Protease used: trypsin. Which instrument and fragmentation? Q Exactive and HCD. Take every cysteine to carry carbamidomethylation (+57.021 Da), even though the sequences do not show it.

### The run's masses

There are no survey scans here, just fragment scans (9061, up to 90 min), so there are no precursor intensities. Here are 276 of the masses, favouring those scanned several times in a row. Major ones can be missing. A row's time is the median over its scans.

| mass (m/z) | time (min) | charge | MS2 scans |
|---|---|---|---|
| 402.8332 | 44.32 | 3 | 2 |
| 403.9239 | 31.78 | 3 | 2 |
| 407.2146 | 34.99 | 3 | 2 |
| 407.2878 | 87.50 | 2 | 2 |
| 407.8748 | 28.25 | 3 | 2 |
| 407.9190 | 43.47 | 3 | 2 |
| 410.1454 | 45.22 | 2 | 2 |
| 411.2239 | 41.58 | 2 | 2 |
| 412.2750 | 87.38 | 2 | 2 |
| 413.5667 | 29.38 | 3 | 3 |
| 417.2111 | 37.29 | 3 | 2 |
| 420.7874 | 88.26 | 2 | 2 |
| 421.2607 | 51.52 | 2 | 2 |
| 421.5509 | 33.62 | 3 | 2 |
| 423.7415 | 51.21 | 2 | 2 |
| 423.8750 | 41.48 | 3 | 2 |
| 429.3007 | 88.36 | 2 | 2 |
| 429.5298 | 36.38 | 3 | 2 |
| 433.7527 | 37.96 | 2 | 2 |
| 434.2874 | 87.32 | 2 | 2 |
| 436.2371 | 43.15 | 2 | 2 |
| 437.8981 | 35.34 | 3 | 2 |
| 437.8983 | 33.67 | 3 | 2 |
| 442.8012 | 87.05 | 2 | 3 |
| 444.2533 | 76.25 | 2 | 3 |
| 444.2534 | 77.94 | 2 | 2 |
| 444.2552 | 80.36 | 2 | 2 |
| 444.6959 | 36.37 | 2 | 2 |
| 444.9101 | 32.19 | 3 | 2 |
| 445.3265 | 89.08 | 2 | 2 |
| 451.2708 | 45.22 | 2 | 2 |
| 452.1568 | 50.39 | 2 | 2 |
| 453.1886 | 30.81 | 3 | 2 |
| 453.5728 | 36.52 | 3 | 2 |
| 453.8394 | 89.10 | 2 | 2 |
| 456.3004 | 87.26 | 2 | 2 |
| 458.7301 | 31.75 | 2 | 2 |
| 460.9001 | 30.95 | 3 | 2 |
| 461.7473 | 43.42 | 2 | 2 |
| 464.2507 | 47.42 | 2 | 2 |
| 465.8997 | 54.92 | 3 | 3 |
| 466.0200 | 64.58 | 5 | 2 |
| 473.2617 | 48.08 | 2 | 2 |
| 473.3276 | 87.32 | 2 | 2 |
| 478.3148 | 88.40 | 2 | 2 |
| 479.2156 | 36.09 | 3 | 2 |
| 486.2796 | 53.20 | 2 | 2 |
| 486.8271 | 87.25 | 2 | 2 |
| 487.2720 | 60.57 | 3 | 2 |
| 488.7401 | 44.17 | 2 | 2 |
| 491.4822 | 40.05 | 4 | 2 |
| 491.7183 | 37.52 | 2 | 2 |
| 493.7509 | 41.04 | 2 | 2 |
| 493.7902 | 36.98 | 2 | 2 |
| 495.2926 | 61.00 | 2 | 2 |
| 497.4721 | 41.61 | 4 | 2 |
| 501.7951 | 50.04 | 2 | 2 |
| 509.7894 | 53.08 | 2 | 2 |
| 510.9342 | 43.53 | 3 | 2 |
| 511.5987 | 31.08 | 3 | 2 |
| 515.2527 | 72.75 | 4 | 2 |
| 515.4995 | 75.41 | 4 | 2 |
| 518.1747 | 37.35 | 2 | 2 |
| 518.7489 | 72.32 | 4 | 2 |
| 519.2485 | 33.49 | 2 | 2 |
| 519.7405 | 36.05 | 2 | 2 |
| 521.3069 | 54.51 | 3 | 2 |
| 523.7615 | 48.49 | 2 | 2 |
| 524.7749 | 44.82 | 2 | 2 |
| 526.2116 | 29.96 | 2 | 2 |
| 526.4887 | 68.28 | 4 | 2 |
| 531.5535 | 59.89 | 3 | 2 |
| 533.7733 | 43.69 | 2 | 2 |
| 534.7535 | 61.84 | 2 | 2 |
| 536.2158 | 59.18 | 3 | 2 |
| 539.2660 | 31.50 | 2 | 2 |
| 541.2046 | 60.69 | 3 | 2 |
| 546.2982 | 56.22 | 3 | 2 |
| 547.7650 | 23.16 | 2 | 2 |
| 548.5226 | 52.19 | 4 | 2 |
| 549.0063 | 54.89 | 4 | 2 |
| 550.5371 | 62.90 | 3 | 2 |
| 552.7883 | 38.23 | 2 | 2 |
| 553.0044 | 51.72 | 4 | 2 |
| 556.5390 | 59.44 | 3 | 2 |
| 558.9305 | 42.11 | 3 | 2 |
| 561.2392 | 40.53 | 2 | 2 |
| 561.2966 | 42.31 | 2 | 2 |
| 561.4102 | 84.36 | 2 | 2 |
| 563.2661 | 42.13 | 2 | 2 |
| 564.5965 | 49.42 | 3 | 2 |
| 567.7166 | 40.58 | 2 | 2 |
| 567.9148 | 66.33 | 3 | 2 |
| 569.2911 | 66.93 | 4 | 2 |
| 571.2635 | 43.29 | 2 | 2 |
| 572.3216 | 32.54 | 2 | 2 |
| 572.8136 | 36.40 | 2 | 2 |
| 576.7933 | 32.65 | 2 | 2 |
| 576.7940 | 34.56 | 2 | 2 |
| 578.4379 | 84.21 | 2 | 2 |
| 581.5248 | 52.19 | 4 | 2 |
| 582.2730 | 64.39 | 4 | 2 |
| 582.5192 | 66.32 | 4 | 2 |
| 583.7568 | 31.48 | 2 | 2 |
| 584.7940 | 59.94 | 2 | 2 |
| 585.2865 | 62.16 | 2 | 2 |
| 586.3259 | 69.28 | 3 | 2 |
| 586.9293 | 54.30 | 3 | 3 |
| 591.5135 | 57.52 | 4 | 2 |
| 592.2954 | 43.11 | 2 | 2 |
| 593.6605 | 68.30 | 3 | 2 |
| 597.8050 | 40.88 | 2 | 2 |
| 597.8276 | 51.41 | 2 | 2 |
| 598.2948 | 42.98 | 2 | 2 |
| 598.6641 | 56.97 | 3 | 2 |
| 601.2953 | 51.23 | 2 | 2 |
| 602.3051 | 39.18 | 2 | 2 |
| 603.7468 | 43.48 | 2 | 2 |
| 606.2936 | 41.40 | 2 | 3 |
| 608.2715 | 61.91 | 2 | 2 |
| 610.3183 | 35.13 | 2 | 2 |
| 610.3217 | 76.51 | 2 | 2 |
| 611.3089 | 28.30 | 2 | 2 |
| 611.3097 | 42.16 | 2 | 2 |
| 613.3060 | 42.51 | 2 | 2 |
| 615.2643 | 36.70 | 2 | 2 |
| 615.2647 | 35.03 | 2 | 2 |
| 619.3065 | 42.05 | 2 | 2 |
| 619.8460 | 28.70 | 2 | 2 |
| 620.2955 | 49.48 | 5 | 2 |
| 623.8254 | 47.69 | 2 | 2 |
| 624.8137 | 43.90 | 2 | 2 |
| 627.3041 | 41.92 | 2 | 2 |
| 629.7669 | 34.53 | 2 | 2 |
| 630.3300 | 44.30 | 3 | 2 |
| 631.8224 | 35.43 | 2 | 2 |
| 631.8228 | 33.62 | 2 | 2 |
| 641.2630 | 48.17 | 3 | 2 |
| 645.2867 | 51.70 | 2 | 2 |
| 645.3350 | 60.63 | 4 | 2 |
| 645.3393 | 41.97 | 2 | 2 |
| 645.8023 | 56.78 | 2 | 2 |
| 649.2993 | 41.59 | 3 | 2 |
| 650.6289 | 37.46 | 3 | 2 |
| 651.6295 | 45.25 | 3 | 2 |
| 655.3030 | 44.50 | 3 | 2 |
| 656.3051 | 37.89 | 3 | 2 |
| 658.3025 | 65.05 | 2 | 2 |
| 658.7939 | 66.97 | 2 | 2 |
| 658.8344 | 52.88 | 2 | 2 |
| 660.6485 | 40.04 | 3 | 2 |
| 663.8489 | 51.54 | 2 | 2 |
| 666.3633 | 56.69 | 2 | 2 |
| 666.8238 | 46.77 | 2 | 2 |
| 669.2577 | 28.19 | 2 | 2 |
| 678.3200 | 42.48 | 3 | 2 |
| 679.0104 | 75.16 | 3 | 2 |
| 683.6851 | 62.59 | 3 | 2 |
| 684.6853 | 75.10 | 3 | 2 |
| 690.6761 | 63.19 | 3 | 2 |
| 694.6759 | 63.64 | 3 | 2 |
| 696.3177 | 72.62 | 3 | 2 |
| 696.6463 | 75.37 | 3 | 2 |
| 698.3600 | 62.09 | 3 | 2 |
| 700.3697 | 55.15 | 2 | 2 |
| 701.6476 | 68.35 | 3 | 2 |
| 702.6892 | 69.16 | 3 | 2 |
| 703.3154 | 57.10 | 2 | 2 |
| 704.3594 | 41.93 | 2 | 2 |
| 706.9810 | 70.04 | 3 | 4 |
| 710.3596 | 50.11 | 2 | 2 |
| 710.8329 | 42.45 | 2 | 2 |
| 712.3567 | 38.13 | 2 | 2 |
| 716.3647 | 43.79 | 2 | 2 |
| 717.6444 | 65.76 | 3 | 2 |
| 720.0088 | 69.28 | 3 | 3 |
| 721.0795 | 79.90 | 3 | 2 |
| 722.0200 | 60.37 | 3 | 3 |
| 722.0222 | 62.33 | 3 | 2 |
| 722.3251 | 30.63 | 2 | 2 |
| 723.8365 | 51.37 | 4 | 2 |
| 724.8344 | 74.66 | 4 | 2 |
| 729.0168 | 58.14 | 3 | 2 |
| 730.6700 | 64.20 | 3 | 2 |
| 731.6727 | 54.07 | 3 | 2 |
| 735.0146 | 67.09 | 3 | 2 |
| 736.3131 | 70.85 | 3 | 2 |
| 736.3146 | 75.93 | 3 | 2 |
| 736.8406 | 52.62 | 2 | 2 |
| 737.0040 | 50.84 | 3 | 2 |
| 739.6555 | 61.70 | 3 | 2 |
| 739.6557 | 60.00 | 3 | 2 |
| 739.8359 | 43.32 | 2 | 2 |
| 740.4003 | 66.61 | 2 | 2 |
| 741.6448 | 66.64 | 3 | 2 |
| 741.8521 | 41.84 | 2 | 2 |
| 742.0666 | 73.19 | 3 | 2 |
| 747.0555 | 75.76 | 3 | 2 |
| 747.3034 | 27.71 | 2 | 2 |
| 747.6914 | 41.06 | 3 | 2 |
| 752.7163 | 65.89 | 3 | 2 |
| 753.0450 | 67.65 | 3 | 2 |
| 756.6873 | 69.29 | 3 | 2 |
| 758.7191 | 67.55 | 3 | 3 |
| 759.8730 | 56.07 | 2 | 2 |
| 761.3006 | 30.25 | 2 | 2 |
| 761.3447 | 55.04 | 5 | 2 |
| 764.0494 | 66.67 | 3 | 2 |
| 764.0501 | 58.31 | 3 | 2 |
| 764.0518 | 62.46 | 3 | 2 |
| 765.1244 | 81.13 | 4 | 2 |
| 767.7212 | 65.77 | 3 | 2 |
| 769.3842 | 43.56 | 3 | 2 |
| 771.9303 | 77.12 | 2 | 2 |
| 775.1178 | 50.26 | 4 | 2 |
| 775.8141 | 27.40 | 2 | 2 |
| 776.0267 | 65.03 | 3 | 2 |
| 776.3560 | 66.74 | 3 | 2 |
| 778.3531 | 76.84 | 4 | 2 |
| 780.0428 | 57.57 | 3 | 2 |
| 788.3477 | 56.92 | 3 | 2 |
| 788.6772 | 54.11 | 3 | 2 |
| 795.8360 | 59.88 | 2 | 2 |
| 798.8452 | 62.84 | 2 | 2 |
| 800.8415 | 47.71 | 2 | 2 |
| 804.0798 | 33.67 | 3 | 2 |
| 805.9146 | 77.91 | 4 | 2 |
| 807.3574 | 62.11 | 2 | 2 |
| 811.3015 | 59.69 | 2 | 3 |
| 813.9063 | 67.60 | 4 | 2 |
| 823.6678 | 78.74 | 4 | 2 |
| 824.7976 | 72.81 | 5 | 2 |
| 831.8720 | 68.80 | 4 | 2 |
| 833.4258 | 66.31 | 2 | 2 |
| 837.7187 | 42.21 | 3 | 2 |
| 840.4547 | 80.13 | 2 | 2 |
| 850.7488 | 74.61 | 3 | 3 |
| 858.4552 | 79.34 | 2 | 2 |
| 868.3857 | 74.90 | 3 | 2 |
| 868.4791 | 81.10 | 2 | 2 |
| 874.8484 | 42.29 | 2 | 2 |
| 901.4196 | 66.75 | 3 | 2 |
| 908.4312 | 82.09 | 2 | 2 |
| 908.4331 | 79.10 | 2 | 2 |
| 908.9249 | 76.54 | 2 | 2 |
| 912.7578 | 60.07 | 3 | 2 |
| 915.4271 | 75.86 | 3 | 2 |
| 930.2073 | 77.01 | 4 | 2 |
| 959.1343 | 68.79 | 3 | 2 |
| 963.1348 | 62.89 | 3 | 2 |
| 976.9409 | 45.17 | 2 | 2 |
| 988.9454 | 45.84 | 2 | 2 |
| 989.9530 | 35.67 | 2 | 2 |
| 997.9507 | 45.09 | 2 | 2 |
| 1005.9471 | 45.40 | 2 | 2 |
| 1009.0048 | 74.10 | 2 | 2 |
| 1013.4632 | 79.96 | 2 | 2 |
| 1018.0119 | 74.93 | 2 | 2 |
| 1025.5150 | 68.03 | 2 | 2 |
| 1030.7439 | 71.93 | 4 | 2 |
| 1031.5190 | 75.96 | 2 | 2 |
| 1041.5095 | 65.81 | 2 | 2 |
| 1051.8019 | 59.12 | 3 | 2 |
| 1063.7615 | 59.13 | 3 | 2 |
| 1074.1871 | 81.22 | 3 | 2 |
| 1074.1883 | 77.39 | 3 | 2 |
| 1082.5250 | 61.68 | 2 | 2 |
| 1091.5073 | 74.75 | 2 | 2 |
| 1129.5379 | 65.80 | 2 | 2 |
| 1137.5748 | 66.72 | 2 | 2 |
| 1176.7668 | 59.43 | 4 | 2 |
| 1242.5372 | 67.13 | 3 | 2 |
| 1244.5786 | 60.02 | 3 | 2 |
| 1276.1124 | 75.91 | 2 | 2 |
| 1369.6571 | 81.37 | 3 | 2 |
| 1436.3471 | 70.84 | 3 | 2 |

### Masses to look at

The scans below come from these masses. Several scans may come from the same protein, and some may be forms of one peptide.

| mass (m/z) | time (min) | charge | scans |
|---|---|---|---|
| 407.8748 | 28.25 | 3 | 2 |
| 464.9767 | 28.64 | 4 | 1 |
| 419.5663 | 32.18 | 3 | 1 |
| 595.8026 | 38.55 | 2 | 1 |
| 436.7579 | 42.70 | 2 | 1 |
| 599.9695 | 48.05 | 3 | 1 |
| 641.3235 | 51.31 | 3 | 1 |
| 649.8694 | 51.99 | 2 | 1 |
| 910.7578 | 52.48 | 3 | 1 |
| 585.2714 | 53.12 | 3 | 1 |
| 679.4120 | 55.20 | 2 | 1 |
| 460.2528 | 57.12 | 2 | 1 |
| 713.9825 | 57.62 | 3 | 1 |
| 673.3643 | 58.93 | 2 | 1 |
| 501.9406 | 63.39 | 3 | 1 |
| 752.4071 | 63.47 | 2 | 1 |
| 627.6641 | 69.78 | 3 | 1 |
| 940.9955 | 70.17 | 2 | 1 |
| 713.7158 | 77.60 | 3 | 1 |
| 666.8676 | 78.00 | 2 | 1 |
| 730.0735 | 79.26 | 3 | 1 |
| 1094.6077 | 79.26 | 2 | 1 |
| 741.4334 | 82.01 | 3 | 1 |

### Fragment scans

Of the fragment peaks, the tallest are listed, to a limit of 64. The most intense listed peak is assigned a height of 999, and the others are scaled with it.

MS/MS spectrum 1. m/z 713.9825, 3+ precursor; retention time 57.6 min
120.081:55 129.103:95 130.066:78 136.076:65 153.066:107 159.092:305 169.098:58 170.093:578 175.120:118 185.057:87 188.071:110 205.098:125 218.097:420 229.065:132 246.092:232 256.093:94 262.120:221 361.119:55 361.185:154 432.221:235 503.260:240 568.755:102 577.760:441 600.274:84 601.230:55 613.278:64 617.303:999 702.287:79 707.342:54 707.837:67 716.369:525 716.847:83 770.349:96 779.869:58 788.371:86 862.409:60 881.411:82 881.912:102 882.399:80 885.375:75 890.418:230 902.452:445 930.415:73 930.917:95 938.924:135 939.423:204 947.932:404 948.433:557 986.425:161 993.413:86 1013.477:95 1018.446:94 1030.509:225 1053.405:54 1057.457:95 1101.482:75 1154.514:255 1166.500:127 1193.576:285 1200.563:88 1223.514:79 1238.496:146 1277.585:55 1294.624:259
Rank 1: NMDGFGSHTYQWVNAAGER
ID confidence: 99%
Lower-ranked matches: none
Identified fragments: 617.30 y6, 948.43 y17^2 isotope, 716.37 y7, 902.45 y8, 218.10 a2, 947.93 y17^2, 159.09 immonium W, 1193.58 y10, 1294.62 y11, 503.26 y5, 432.22 y4, 246.09 b2, 890.42 y16^2, 1030.51 y9, 262.12 internal-GFG, 939.42 y17-NH3^2, 361.19 y3, 1238.50 b11, 938.92 y17-H2O^2, 229.07 b2-NH3, 205.10 internal-GF, 175.12 y1, 881.91 y16-NH3^2, 1013.48 y9-NH3, 788.37 y14^2, 600.27 y6-NH3, 881.41 y16-H2O^2, 707.84 y12-NH3^2, 136.08 immonium Y, 120.08 immonium F, 361.12 b3, 1277.59 y11-NH3, 707.34 y12-H2O^2

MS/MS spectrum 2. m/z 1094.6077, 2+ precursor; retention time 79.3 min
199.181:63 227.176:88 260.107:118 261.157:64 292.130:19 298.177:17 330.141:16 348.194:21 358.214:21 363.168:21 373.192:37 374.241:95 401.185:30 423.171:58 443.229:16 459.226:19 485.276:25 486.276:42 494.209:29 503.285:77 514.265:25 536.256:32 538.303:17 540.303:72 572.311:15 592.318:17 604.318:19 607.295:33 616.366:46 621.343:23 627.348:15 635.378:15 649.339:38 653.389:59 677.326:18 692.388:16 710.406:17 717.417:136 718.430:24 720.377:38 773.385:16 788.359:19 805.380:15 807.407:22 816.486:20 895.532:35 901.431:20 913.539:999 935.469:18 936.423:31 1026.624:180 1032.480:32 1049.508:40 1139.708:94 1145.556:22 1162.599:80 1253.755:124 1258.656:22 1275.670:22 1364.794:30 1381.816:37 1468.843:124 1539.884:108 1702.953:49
Rank 1: LIMQYASQNLIPVTLELGGK
ID confidence: 99%
Lower-ranked matches: none
Identified fragments: 913.54 y9, 1026.62 y10, 717.42 y7, 1468.84 y14, 1253.76 y12, 260.11 internal-MQ, 1539.88 y15, 374.24 y4, 1139.71 y11, 227.18 b2, 1162.60 b10, 503.29 y5, 540.30 internal-PVTLE, 261.16 y3, 199.18 a2, 653.39 internal-PVTLEL, 423.17 internal-MQY, 1702.95 y16, 616.37 y6, 486.28 b4, 1049.51 b9, 720.38 b6, 649.34 b5, 373.19 internal-IMQ, 1381.82 y13, 895.53 y9-H2O, 1032.48 b9-NH3, 536.26 internal-IMQY, 1364.79 y13-NH3, 494.21 internal-MQYA, 485.28 y5-H2O, 621.34 a5, 807.41 b7, 1275.67 b11, 1258.66 b11-NH3, 358.21 b3, 363.17 internal-QYA, 816.49 y8, 292.13 internal-QY, 935.47 b8, 298.18 internal-PVT, 443.23 internal-SQNL, 330.14 internal-SQN

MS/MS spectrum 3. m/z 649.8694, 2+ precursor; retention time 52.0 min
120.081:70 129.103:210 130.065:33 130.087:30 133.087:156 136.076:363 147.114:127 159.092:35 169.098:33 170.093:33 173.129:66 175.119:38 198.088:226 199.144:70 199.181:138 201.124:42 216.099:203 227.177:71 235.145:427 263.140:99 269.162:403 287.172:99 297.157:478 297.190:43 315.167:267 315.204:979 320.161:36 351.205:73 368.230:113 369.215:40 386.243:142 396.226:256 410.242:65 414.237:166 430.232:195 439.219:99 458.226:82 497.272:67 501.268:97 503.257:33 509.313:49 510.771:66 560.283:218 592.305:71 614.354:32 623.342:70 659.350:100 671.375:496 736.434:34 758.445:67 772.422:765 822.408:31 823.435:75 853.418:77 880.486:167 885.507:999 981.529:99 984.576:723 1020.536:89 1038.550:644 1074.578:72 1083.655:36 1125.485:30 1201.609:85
Rank 1: GGTVVITGLADPAK
ID confidence: 99%
Lower-ranked matches: none
Identified fragments: 885.51 y9, 315.20 y3, 772.42 y8, 984.58 y10, 671.38 y7, 297.16 b4-H2O, 315.17 b4, 396.23 b5-H2O, 198.09 b3-H2O, 129.10 y1-H2O, 216.10 b3, 430.23 y4, 414.24 b5, 386.24 a5, 147.11 y1, 287.17 a4, 501.27 y5, 199.14 internal-VV, 509.31 b6-H2O, 201.12 y2-NH3, 1083.66 y11, 169.10 internal-PA, 614.35 y6, 130.09 y1-NH3

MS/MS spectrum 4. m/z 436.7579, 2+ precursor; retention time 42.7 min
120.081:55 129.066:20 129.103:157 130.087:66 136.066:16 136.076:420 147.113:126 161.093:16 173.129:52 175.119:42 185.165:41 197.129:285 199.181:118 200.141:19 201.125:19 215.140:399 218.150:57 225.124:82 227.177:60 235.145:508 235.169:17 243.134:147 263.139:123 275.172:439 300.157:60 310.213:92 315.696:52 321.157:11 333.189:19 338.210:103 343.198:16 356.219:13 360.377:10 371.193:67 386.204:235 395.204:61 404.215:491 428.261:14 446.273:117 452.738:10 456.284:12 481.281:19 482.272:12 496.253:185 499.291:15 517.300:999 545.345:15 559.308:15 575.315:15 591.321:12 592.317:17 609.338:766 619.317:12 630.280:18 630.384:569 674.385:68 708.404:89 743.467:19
Rank 1: ELILEGAK
ID confidence: 99%
Lower-ranked matches: none
Identified fragments: 517.30 y5, 630.38 y6, 404.22 y4, 275.17 y3, 215.14 a2, 386.20 y4-H2O, 129.10 y1-H2O, 243.13 b2, 147.11 y1, 199.18 internal-LI-CO, 338.21 b3-H2O, 225.12 b2-H2O, 371.19 internal-LEGA, 130.09 y1-NH3, 300.16 internal-LEG, 227.18 internal-LI, 218.15 y2, 315.70 y6^2, 129.07 internal-GA, 743.47 y7, 201.13 y2-NH3, 200.14 y2-H2O, 499.29 y5-H2O, 356.22 b3

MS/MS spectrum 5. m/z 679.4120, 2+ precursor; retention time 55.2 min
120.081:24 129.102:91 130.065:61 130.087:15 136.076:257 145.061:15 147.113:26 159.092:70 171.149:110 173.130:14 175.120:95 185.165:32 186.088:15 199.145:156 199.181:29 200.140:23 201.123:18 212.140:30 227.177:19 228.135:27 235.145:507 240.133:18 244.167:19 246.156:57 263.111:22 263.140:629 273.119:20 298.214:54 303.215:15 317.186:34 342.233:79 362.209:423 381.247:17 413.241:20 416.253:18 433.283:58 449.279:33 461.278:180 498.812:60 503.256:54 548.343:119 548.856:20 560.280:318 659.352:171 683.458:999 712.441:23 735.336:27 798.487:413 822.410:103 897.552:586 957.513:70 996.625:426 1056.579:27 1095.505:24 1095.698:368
Rank 1: YVVVVDPVALKR
ID confidence: 99%
Lower-ranked matches: none
Identified fragments: 683.46 y6, 263.14 b2, 897.55 y8, 235.15 a2, 996.63 y9, 362.21 b3, 798.49 y7, 1095.70 y10, 136.08 immonium Y, 461.28 b4, 199.15 internal-VV, 171.15 internal-VV-CO, 175.12 y1, 342.23 y6^2, 498.81 y9^2, 433.28 a4, 298.21 internal-VVV, 449.28 y8^2, 413.24 internal-VVVD, 303.22 y2

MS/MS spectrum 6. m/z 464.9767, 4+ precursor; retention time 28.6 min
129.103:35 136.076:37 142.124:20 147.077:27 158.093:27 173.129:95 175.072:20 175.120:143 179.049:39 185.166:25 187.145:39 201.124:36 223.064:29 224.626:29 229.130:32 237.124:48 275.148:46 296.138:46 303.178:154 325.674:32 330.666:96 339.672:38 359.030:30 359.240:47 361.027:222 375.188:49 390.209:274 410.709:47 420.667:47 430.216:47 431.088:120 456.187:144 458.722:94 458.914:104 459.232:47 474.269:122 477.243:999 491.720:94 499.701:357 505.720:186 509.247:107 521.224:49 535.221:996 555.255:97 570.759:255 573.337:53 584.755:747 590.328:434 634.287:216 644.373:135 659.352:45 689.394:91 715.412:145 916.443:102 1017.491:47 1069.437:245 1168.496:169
Rank 1: SAHGDSRDGDAVVISSGAR
ID confidence: 99%
Lower-ranked matches: none
Identified fragments: 477.24 y5, 535.22 b11^2, 584.76 b12^2, 590.33 y6, 499.70 b10^2, 390.21 y4, 1069.44 b11, 634.29 b13^2, 1168.50 b12, 303.18 y3, 175.12 y1, 173.13 internal-IS-CO, 689.39 y7, 459.23 y5-H2O, 296.14 b3, 201.12 internal-IS, 229.13 y2-NH3, 147.08 internal-SS-CO, 158.09 y1-NH3, 175.07 internal-SS

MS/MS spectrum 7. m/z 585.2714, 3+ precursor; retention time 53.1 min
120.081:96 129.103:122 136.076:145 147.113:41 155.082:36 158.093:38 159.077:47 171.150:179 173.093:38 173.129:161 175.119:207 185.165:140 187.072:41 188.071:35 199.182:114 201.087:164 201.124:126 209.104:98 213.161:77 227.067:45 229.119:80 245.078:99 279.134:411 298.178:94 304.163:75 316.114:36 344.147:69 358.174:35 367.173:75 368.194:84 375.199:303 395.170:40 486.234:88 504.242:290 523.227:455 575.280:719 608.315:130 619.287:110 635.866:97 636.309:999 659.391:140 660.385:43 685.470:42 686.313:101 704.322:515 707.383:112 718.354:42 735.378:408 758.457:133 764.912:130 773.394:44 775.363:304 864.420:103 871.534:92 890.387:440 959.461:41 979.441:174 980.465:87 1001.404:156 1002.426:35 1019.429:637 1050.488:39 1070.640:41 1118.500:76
Rank 1: AHADQLVEDAEAEAER
ID confidence: 99%
Lower-ranked matches: none
Identified fragments: 636.31 b6, 575.28 y5, 1019.43 y9, 704.32 y6, 523.23 b5, 890.39 y8, 735.38 b7, 775.36 y7, 375.20 y3, 504.24 y4, 175.12 y1, 201.09 internal-AE, 185.17 internal-LV-CO, 608.32 a6, 201.12 internal-VE-CO, 707.38 a7, 619.29 b6-NH3, 864.42 b8, 686.31 y6-H2O, 245.08 internal-ED, 209.10 b2, 486.23 y4-H2O, 368.19 b7^2, 229.12 internal-VE, 213.16 internal-LV, 1118.50 y10, 367.17 a4, 304.16 y2, 344.15 internal-VED, 159.08 internal-AD-CO, 227.07 internal-ED-H2O, 718.35 b7-NH3, 187.07 internal-AD, 395.17 b4, 1050.49 b10, 173.09 internal-AE-CO, 158.09 y1-NH3, 316.11 internal-EDA, 358.17 y3-NH3

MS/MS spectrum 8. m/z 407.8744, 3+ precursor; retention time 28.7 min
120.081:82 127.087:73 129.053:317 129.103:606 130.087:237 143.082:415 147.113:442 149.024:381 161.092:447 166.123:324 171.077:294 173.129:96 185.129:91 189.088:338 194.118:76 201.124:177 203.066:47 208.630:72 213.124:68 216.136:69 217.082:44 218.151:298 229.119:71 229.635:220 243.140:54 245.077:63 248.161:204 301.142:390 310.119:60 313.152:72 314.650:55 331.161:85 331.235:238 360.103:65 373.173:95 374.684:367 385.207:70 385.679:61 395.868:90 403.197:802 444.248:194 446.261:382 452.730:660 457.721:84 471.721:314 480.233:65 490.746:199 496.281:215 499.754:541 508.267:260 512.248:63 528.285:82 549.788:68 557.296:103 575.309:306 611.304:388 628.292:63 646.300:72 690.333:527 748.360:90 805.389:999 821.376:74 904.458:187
Rank 1: SKDLSDEDLAK via the M+1 peak
ID confidence: 99%
Lower-ranked matches: none
Identified fragments: 129.10 y1-H2O, 690.33 y6, 147.11 y1, 446.26 y4, 166.12 y3^2, 575.31 y5, 218.15 y2, 331.24 y3, 130.09 y1-NH3, 444.25 b4, 201.12 y2-NH3, 557.30 y5-H2O, 331.16 b3, 313.15 b3-H2O, 646.30 b6, 216.14 b2, 360.10 internal-DED, 628.29 b6-H2O, 314.65 b6-H2O^2

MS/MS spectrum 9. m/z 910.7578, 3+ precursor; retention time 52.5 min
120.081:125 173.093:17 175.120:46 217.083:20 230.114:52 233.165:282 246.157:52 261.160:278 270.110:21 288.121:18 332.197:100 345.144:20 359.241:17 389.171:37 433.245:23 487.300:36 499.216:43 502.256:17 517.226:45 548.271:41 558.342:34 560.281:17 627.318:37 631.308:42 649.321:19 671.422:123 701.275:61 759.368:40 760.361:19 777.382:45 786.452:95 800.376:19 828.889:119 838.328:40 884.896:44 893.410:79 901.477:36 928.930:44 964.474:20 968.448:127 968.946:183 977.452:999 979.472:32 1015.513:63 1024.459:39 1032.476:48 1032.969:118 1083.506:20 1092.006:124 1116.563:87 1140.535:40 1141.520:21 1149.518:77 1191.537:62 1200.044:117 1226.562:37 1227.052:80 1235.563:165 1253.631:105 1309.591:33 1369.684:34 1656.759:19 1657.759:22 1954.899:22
Rank 1: LFATDTQPAEGGSSDHTNDDLAQIAR
ID confidence: 99%
Lower-ranked matches: none
Identified fragments: 977.45 y19^2, 233.17 a2, 261.16 b2, 968.95 y19-NH3^2, 1235.56 y24^2, 968.45 y19-H2O^2, 120.08 immonium F, 1092.01 y21^2, 671.42 y6, 828.89 y16^2, 1032.97 y20-NH3^2, 1200.04 y23^2, 1253.63 y11, 332.20 b3, 786.45 y7, 1116.56 y10, 1227.05 y24-NH3^2, 893.41 y17^2, 1149.52 y22^2, 1015.51 y9, 1191.54 y23-NH3^2, 246.16 y2, 230.11 internal-TQ, 1032.48 y20-H2O^2, 175.12 y1, 777.38 b7, 884.90 y17-NH3^2, 928.93 y18^2, 499.22 internal-PAEGGS, 631.31 b6-H2O, 548.27 b5, 759.37 b7-H2O, 627.32 y11^2, 389.17 internal-ATDT, 1226.56 y24-H2O^2, 487.30 y4, 901.48 y8, 558.34 y5, 433.25 b4, 1657.76 y16 isotope, 270.11 internal-ATD-H2O, 345.14 internal-DTQ, 217.08 internal-TD, 760.36 b7-NH3, 649.32 b6, 1656.76 y16, 800.38 y15^2, 288.12 internal-ATD, 173.09 internal-AT, 359.24 y3

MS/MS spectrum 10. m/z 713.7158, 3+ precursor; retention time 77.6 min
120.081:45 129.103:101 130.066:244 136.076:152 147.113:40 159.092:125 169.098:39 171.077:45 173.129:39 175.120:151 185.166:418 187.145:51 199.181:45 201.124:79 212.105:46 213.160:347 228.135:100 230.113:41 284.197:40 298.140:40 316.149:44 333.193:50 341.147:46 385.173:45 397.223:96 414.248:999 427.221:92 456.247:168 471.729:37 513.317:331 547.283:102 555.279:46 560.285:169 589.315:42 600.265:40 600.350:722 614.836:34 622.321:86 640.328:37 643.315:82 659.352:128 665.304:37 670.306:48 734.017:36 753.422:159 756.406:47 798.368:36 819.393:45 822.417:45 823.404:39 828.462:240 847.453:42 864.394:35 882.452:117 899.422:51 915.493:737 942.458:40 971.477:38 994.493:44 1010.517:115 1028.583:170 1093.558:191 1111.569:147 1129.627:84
Rank 1: IVAGDPSLEQTLSDLSVPAAR
ID confidence: 99%
Lower-ranked matches: none
Identified fragments: 414.25 y4, 915.49 y9, 600.35 y6, 185.17 a2, 213.16 b2, 513.32 y5, 828.46 y8, 1093.56 b11-H2O, 1028.58 y10, 456.25 b5, 753.42 b8, 175.12 y1, 1111.57 b11, 882.45 b9, 1010.52 b10, 228.14 internal-VAG, 397.22 y4-NH3, 427.22 internal-PSLE, 622.32 b7-H2O, 1129.63 y11, 201.12 internal-SL, 341.15 internal-AGDP, 212.11 internal-QT-H2O, 555.28 internal-PSLEQ, 316.15 internal-LSD, 230.11 internal-QT, 284.20 b3, 298.14 internal-LSD-H2O, 173.13 internal-SL-CO, 169.10 internal-PA, 640.33 b7

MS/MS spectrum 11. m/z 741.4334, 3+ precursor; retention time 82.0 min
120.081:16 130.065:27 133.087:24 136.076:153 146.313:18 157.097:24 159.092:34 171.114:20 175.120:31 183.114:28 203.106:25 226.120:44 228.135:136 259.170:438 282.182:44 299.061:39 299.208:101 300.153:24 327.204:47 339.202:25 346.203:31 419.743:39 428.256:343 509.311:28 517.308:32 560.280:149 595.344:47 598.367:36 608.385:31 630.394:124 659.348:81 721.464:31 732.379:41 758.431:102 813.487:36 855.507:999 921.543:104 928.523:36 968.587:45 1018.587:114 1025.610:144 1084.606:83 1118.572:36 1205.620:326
Rank 1: VGAVPAIIAEYLGIPQLTQLR
ID confidence: 99%
Lower-ranked matches: none
Identified fragments: 855.51 y7, 428.26 y7^2, 136.08 immonium Y, 1025.61 y9, 228.14 b3, 630.39 y5, 921.54 b10, 299.21 a4, 1084.61 b11, 595.34 internal-PAIIAE, 327.20 b4, 968.59 y8, 282.18 internal-PAI, 226.12 internal-PQ, 419.74 y7-NH3^2, 517.31 y4, 175.12 y1, 721.46 b8, 608.39 b7, 339.20 internal-IPQ, 157.10 b2, 171.11 internal-AV

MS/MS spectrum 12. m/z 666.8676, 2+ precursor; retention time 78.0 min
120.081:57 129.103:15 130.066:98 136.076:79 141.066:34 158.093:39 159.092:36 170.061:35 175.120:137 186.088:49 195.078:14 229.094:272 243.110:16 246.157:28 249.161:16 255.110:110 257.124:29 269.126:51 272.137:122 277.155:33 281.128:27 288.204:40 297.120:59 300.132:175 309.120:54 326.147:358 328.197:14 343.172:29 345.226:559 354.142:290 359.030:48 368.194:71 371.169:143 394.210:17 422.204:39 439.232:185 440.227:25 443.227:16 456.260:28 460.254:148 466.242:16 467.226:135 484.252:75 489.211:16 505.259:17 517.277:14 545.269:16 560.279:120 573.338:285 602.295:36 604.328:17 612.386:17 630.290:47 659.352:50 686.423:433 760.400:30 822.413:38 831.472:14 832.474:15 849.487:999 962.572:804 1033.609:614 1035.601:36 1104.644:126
Rank 1: GGNAALYLLDGLR
ID confidence: 99%
Lower-ranked matches: none
Identified fragments: 849.49 y7, 962.57 y8, 1033.61 y9, 345.23 y3, 686.42 y6, 354.14 b5-NH3, 573.34 y5, 229.09 b3, 300.13 b4, 460.25 y4, 371.17 b5, 175.12 y1, 467.23 b6-NH3, 1104.64 y10, 272.14 a4, 136.08 immonium Y, 484.25 b6, 186.09 internal-NA, 630.29 b7-NH3, 288.20 y2, 158.09 y1-NH3, 277.16 internal-LY, 760.40 b8, 343.17 a5, 257.12 internal-NAA, 456.26 a6, 443.23 y4-NH3, 466.24 b6-H2O, 249.16 internal-LY-CO, 243.11 internal-GNA, 832.47 y7-H2O isotope, 831.47 y7-H2O, 328.20 y3-NH3

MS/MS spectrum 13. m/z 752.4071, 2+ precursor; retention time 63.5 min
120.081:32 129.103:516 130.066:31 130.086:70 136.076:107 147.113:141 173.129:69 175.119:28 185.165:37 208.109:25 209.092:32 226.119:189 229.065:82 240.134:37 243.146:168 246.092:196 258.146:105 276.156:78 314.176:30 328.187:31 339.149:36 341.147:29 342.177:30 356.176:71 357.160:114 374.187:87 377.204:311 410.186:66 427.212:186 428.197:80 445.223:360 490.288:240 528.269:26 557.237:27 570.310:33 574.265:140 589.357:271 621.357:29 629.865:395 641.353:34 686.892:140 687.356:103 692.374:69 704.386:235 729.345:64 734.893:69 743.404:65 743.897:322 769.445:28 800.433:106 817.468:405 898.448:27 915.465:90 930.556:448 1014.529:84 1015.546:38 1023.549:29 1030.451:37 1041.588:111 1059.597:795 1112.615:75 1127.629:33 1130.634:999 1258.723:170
Rank 1: MNKAELIDVLTEK
ID confidence: 99%
Lower-ranked matches: none
Identified fragments: 1130.63 y10, 1059.60 y9, 129.10 y1-H2O, 930.56 y8, 817.47 y7, 629.87 y11^2, 445.22 b4, 743.90 precursor-NH3^2, 377.20 y3, 589.36 y5, 490.29 y4, 704.39 y6, 246.09 b2, 427.21 b4-H2O, 1258.72 y11, 243.15 internal-NK, 147.11 y1, 574.27 b5, 686.89 y12^2, 357.16 b3-NH3, 1041.59 y9-H2O, 800.43 b7, 258.15 y2-H2O, 687.36 b6, 915.47 b8, 374.19 b3, 1014.53 b9, 229.07 b2-NH3, 428.20 b4-NH3, 276.16 y2, 1112.62 y10-H2O, 356.18 b3-H2O, 130.09 y1-NH3, 743.40 precursor-H2O^2, 1127.63 b10, 328.19 internal-IDV, 621.36 y11-NH3^2, 898.45 b8-NH3, 557.24 b5-NH3

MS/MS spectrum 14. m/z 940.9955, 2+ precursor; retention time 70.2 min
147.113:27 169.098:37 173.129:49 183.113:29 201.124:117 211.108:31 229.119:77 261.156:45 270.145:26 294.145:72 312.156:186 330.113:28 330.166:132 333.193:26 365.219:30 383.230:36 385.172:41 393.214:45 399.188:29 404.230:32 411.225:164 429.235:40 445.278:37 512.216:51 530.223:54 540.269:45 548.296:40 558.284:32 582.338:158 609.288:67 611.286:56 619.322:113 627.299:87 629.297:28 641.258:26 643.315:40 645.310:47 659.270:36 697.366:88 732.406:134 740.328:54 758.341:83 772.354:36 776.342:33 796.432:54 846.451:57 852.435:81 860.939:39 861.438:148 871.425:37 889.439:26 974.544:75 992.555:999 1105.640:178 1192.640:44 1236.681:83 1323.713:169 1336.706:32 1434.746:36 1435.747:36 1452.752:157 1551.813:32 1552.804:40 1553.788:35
Rank 1: EVTVESMIPVVDHAINK
ID confidence: 99%
Lower-ranked matches: none
Identified fragments: 992.56 y9, 312.16 b3-H2O, 1105.64 y10, 1323.71 y12, 411.23 b4-H2O, 582.34 y5, 1452.75 y13, 861.44 a8, 330.17 b3, 201.12 a2, 619.32 internal-PVVDHA, 697.37 y6, 627.30 b6-H2O, 758.34 b7-H2O, 1236.68 y11, 229.12 b2, 974.54 y9-H2O, 796.43 y7, 645.31 b6, 540.27 b5-H2O, 261.16 y2, 429.24 b4, 1552.80 y14 isotope, 445.28 y4, 871.43 b8-H2O, 1435.75 y13-H2O isotope, 1434.75 y13-H2O, 558.28 b5, 1551.81 y14, 211.11 b2-H2O, 147.11 y1, 889.44 b8

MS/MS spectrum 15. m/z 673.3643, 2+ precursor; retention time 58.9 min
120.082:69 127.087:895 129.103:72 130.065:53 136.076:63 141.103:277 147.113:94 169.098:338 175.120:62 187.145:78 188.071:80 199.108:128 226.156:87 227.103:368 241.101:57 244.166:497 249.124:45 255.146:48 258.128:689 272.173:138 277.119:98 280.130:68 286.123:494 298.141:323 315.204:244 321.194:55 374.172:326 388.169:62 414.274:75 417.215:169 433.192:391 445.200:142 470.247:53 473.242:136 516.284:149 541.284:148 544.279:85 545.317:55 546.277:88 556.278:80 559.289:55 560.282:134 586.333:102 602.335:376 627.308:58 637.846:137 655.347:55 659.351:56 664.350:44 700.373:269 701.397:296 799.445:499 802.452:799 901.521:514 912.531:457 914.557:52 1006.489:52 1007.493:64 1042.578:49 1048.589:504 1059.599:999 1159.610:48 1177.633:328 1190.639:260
Rank 1: APEFVTVGMVAPK
ID confidence: 99%
Lower-ranked matches: none
Identified fragments: 802.45 y8, 901.52 y9, 1048.59 y10, 244.17 y2, 602.34 y6, 227.10 internal-PE, 169.10 b2, 1177.63 y11, 374.17 internal-PEF, 298.14 b3, 701.40 y7, 141.10 a2, 315.20 y3, 516.28 y10-NH3^2, 637.85 y12^2, 473.24 internal-PEFV, 199.11 internal-PE-CO, 277.12 internal-EF, 147.11 y1, 226.16 y2-H2O, 544.28 b5, 414.27 y4, 129.10 y1-H2O, 120.08 immonium F, 280.13 b3-H2O, 545.32 y5, 249.12 internal-EF-CO

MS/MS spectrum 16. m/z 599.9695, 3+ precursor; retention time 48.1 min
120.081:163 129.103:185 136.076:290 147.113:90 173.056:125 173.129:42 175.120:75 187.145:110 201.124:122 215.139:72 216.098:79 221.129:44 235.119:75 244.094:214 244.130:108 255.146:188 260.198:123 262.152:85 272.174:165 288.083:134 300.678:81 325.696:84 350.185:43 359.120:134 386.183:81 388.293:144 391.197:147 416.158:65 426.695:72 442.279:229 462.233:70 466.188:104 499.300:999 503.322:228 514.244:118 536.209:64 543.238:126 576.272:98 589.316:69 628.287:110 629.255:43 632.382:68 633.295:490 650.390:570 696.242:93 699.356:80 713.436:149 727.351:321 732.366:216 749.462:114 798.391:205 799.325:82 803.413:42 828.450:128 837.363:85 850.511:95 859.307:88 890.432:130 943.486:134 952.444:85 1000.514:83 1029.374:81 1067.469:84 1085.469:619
Rank 1: TFHQGGVAGDDITGGLPR
ID confidence: 99%
Lower-ranked matches: none
Identified fragments: 499.30 y5, 1085.47 b11, 727.35 b7, 442.28 y4, 244.09 internal-AGD, 798.39 b8, 255.15 y2-NH3, 272.17 y2, 120.08 immonium F, 713.44 y7, 288.08 internal-GDD, 359.12 internal-AGDD, 943.49 y9, 543.24 b11^2, 173.06 internal-GD, 514.24 b4, 628.29 b6, 187.15 internal-IT-CO, 1067.47 b11-H2O, 1000.51 y10, 386.18 b3, 300.68 y6^2, 699.36 a7, 216.10 internal-TGG, 175.12 y1, 215.14 internal-IT, 221.13 a2

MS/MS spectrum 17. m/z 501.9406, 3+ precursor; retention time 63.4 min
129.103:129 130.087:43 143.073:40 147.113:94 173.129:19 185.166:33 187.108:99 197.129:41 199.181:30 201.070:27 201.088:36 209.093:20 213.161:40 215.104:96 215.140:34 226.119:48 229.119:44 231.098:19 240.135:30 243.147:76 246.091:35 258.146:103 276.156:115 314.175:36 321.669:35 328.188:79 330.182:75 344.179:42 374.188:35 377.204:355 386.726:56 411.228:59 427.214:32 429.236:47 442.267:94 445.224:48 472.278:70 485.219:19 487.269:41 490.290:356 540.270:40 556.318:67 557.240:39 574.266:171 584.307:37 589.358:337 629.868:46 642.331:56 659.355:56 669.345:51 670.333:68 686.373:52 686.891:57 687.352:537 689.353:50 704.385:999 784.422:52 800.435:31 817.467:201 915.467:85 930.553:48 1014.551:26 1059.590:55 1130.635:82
The same neutral mass as scan 13, at another charge and at about the same time. Recurring here: that scan's y5, y6, y7, y8, y9, y10, y11^2 and y12^2.
Rank 1: MNKAELIDVLTEK
ID confidence: 99%
Lower-ranked matches: none
Identified fragments: 704.39 y6, 687.35 b6, 490.29 y4, 377.20 y3, 589.36 y5, 817.47 y7, 574.27 b5, 129.10 y1-H2O, 276.16 y2, 258.15 y2-H2O, 187.11 internal-DV-CO, 215.10 internal-DV, 147.11 y1, 442.27 internal-KAEL, 915.47 b8, 1130.64 y10, 328.19 internal-IDV, 243.15 internal-NK, 472.28 y4-H2O, 686.89 y12^2, 659.36 a6, 1059.59 y9, 686.37 y6-H2O, 669.35 b6-H2O, 445.22 b4, 930.55 y8, 429.24 internal-DVLT, 629.87 y11^2, 229.12 internal-ID, 130.09 y1-NH3, 344.18 b6^2, 197.13 internal-LT-H2O, 213.16 internal-VL, 557.24 b5-NH3, 201.09 internal-AE, 374.19 b3, 246.09 b2, 215.14 internal-LT, 185.17 internal-VL-CO, 427.21 b4-H2O, 800.44 b7, 231.10 internal-TE

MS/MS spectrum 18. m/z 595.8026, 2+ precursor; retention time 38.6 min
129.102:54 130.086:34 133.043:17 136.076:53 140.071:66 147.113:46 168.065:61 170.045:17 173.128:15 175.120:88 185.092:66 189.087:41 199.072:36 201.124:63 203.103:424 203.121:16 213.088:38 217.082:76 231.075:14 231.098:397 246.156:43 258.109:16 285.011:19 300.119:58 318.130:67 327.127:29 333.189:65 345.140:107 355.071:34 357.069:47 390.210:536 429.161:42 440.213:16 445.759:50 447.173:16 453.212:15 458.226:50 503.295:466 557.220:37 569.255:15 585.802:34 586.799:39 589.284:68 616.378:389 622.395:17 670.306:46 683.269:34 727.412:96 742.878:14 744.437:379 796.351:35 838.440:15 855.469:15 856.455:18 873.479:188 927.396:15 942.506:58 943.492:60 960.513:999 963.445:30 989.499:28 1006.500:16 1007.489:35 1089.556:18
Rank 1: TESEQLLGSAR
ID confidence: 99%
Lower-ranked matches: none
Identified fragments: 960.51 y9, 390.21 y4, 503.30 y5, 203.10 a2, 231.10 b2, 616.38 y6, 744.44 y7, 873.48 y8, 345.14 internal-SEQ, 727.41 y7-NH3, 175.12 y1, 217.08 internal-ES, 318.13 b3, 333.19 y3, 943.49 y9-NH3, 942.51 y9-H2O, 300.12 b3-H2O, 458.23 internal-SEQL, 670.31 b6-H2O, 246.16 y2, 429.16 b4-H2O, 189.09 internal-ES-CO, 586.80 precursor-H2O^2, 213.09 b2-H2O, 557.22 b5-H2O, 199.07 internal-ES-H2O, 1089.56 y10, 856.46 y8-NH3, 447.17 b4, 258.11 internal-EQ, 855.47 y8-H2O

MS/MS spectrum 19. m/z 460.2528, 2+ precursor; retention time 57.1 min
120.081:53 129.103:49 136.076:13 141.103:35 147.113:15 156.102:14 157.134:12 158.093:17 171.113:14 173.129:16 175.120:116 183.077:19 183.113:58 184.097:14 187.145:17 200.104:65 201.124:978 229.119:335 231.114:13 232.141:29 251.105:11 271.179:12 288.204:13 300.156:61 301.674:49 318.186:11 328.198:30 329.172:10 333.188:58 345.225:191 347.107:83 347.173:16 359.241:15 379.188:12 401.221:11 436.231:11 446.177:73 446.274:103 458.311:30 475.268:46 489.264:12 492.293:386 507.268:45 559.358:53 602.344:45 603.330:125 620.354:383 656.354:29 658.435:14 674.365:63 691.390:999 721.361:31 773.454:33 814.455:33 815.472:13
Rank 1: DLAQFGIR
ID confidence: 99%
Lower-ranked matches: none
Identified fragments: 691.39 y6, 201.12 a2, 492.29 y4, 620.35 y5, 229.12 b2, 345.23 y3, 603.33 y5-NH3, 175.12 y1, 200.10 internal-AQ, 674.37 y6-NH3, 300.16 b3, 120.08 immonium F, 475.27 y4-NH3, 328.20 y3-NH3, 158.09 y1-NH3, 347.17 internal-AQF, 171.11 internal-GI, 288.20 y2, 271.18 y2-NH3

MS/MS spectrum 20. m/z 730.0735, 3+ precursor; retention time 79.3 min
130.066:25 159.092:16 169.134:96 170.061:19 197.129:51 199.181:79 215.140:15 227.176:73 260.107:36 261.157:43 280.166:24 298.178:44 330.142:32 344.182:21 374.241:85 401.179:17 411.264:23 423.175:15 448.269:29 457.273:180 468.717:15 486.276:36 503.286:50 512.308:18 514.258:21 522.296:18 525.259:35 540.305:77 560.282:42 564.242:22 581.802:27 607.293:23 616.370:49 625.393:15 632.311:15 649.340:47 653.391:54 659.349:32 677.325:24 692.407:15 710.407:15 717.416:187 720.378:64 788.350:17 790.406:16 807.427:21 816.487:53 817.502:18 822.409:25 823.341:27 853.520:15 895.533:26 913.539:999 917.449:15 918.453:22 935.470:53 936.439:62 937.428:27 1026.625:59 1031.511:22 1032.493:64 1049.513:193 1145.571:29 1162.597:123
The same neutral mass as scan 2, in a different charge state and at about the same time. Shared peaks include that scan's y3, y4, y5, y6, y7, y8, y9 and y10.
Rank 1: LIMQYASQNLIPVTLELGGK
ID confidence: 99%
Lower-ranked matches: none
Identified fragments: 913.54 y9, 1049.51 b9, 717.42 y7, 457.27 y9^2, 1162.60 b10, 169.13 internal-PV-CO, 374.24 y4, 199.18 a2, 540.31 internal-PVTLE, 227.18 b2, 720.38 b6, 1032.49 b9-NH3, 1026.63 y10, 653.39 internal-PVTLEL, 935.47 b8, 816.49 y8, 197.13 internal-PV, 503.29 y5, 616.37 y6, 649.34 b5, 298.18 internal-PVT, 261.16 y3, 260.11 internal-MQ, 486.28 b4, 330.14 internal-SQN, 1145.57 b10-NH3, 448.27 y9-H2O^2, 895.53 y9-H2O, 280.17 internal-PVT-H2O, 411.26 internal-IPVT, 1031.51 b9-H2O, 344.18 internal-TLE, 401.18 internal-ASQN, 632.31 b5-NH3, 215.14 internal-TL

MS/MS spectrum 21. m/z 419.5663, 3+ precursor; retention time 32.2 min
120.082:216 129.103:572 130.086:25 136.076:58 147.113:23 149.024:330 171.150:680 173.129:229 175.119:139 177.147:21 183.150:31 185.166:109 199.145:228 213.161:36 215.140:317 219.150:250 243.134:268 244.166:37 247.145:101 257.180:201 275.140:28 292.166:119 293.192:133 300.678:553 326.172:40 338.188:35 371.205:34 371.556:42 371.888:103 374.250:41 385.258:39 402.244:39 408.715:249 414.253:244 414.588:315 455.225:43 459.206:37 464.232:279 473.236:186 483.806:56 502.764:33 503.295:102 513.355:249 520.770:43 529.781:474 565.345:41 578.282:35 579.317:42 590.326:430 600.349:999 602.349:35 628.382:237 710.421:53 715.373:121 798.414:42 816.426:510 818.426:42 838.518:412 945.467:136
Rank 1: VVLETDPEKAR
ID confidence: 99%
Lower-ranked matches: none
Identified fragments: 600.35 y5, 171.15 a2, 300.68 y5^2, 816.43 y7, 529.78 y9^2, 215.14 internal-LE-CO, 464.23 y8-H2O^2, 243.13 internal-LE, 408.72 y7^2, 199.15 b2, 473.24 y8^2, 175.12 y1, 945.47 y8, 715.37 y6, 292.17 y5-NH3^2, 185.17 internal-VL-CO, 503.30 y4, 520.77 y9-H2O^2, 579.32 y10^2, 798.41 y7-H2O, 374.25 y3, 213.16 internal-VL

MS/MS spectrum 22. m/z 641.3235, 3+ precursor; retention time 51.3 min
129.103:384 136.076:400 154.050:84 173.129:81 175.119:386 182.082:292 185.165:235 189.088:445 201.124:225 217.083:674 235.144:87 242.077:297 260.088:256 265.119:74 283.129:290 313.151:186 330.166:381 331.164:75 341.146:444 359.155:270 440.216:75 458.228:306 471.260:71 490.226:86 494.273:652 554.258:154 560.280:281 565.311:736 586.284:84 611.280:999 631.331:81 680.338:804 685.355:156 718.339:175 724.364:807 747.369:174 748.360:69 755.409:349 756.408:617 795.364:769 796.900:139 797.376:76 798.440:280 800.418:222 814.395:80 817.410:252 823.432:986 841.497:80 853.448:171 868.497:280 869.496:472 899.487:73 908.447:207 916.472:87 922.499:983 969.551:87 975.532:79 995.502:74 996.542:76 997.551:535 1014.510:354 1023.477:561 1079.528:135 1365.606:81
Rank 1: SELVKDQVDLDDAGYVR
ID confidence: 99%
Lower-ranked matches: none
Identified fragments: 680.34 y6, 795.36 y7, 565.31 y5, 217.08 b2, 494.27 y4, 1023.48 y9, 189.09 a2, 136.08 immonium Y, 175.12 y1, 330.17 b3, 1014.51 b9, 800.42 b7, 908.45 y8, 747.37 y13^2, 853.45 y15^2, 796.90 y14^2, 899.49 b8, 471.26 internal-VKDQ

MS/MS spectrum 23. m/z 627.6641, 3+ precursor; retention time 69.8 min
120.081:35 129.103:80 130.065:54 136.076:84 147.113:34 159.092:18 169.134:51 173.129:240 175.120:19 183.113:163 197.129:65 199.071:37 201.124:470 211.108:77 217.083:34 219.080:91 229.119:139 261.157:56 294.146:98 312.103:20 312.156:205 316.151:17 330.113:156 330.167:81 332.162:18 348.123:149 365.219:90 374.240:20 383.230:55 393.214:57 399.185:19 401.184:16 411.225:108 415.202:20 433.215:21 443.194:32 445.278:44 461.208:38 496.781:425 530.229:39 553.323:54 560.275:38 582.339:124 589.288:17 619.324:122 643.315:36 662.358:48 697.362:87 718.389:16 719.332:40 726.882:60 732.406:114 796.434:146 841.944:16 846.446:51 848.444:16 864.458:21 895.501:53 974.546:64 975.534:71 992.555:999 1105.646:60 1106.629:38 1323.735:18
Same neutral mass as scan 14, at another charge and at about the same time. The peaks in common include that scan's y1, y2, y4, y5, y6, y7, y9 and y10.
Rank 1: EVTVESMIPVVDHAINK
ID confidence: 99%
Lower-ranked matches: none
Identified fragments: 992.56 y9, 201.12 a2, 496.78 y9^2, 312.16 b3-H2O, 330.11 internal-ESM-H2O, 348.12 internal-ESM, 796.43 y7, 229.12 b2, 582.34 y5, 619.32 internal-PVVDHA, 411.23 b4-H2O, 219.08 internal-SM, 697.36 y6, 330.17 b3, 129.10 y1-H2O, 211.11 b2-H2O, 975.53 y9-NH3, 197.13 internal-PV, 974.55 y9-H2O, 1105.65 y10, 726.88 y13^2, 261.16 y2, 553.32 y10^2, 895.50 y8, 169.13 internal-PV-CO, 662.36 y12^2, 445.28 y4, 461.21 internal-ESMI, 199.07 internal-ES-H2O, 147.11 y1, 217.08 internal-ES, 374.24 y3, 332.16 internal-SMI, 316.15 internal-VES

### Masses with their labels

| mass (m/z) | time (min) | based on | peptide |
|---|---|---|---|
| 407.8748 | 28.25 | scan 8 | SKDLSDEDLAK via the M+1 peak |
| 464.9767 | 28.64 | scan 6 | SAHGDSRDGDAVVISSGAR |
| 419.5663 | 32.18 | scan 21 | VVLETDPEKAR |
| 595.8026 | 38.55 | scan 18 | TESEQLLGSAR |
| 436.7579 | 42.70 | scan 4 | ELILEGAK |
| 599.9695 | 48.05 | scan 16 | TFHQGGVAGDDITGGLPR |
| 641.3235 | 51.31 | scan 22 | SELVKDQVDLDDAGYVR |
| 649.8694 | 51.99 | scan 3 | GGTVVITGLADPAK |
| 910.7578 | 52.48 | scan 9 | LFATDTQPAEGGSSDHTNDDLAQIAR |
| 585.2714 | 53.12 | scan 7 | AHADQLVEDAEAEAER |
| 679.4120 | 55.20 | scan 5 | YVVVVDPVALKR |
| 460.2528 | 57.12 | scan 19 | DLAQFGIR |
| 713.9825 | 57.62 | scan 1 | NMDGFGSHTYQWVNAAGER |
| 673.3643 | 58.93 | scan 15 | APEFVTVGMVAPK |
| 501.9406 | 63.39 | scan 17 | MNKAELIDVLTEK |
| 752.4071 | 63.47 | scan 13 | MNKAELIDVLTEK |
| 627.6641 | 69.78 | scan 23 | EVTVESMIPVVDHAINK |
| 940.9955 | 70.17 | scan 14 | EVTVESMIPVVDHAINK |
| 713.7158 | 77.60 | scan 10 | IVAGDPSLEQTLSDLSVPAAR |
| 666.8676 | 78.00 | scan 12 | GGNAALYLLDGLR |
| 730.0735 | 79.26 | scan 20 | LIMQYASQNLIPVTLELGGK |
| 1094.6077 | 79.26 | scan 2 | LIMQYASQNLIPVTLELGGK |
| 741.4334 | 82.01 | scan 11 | VGAVPAIIAEYLGIPQLTQLR |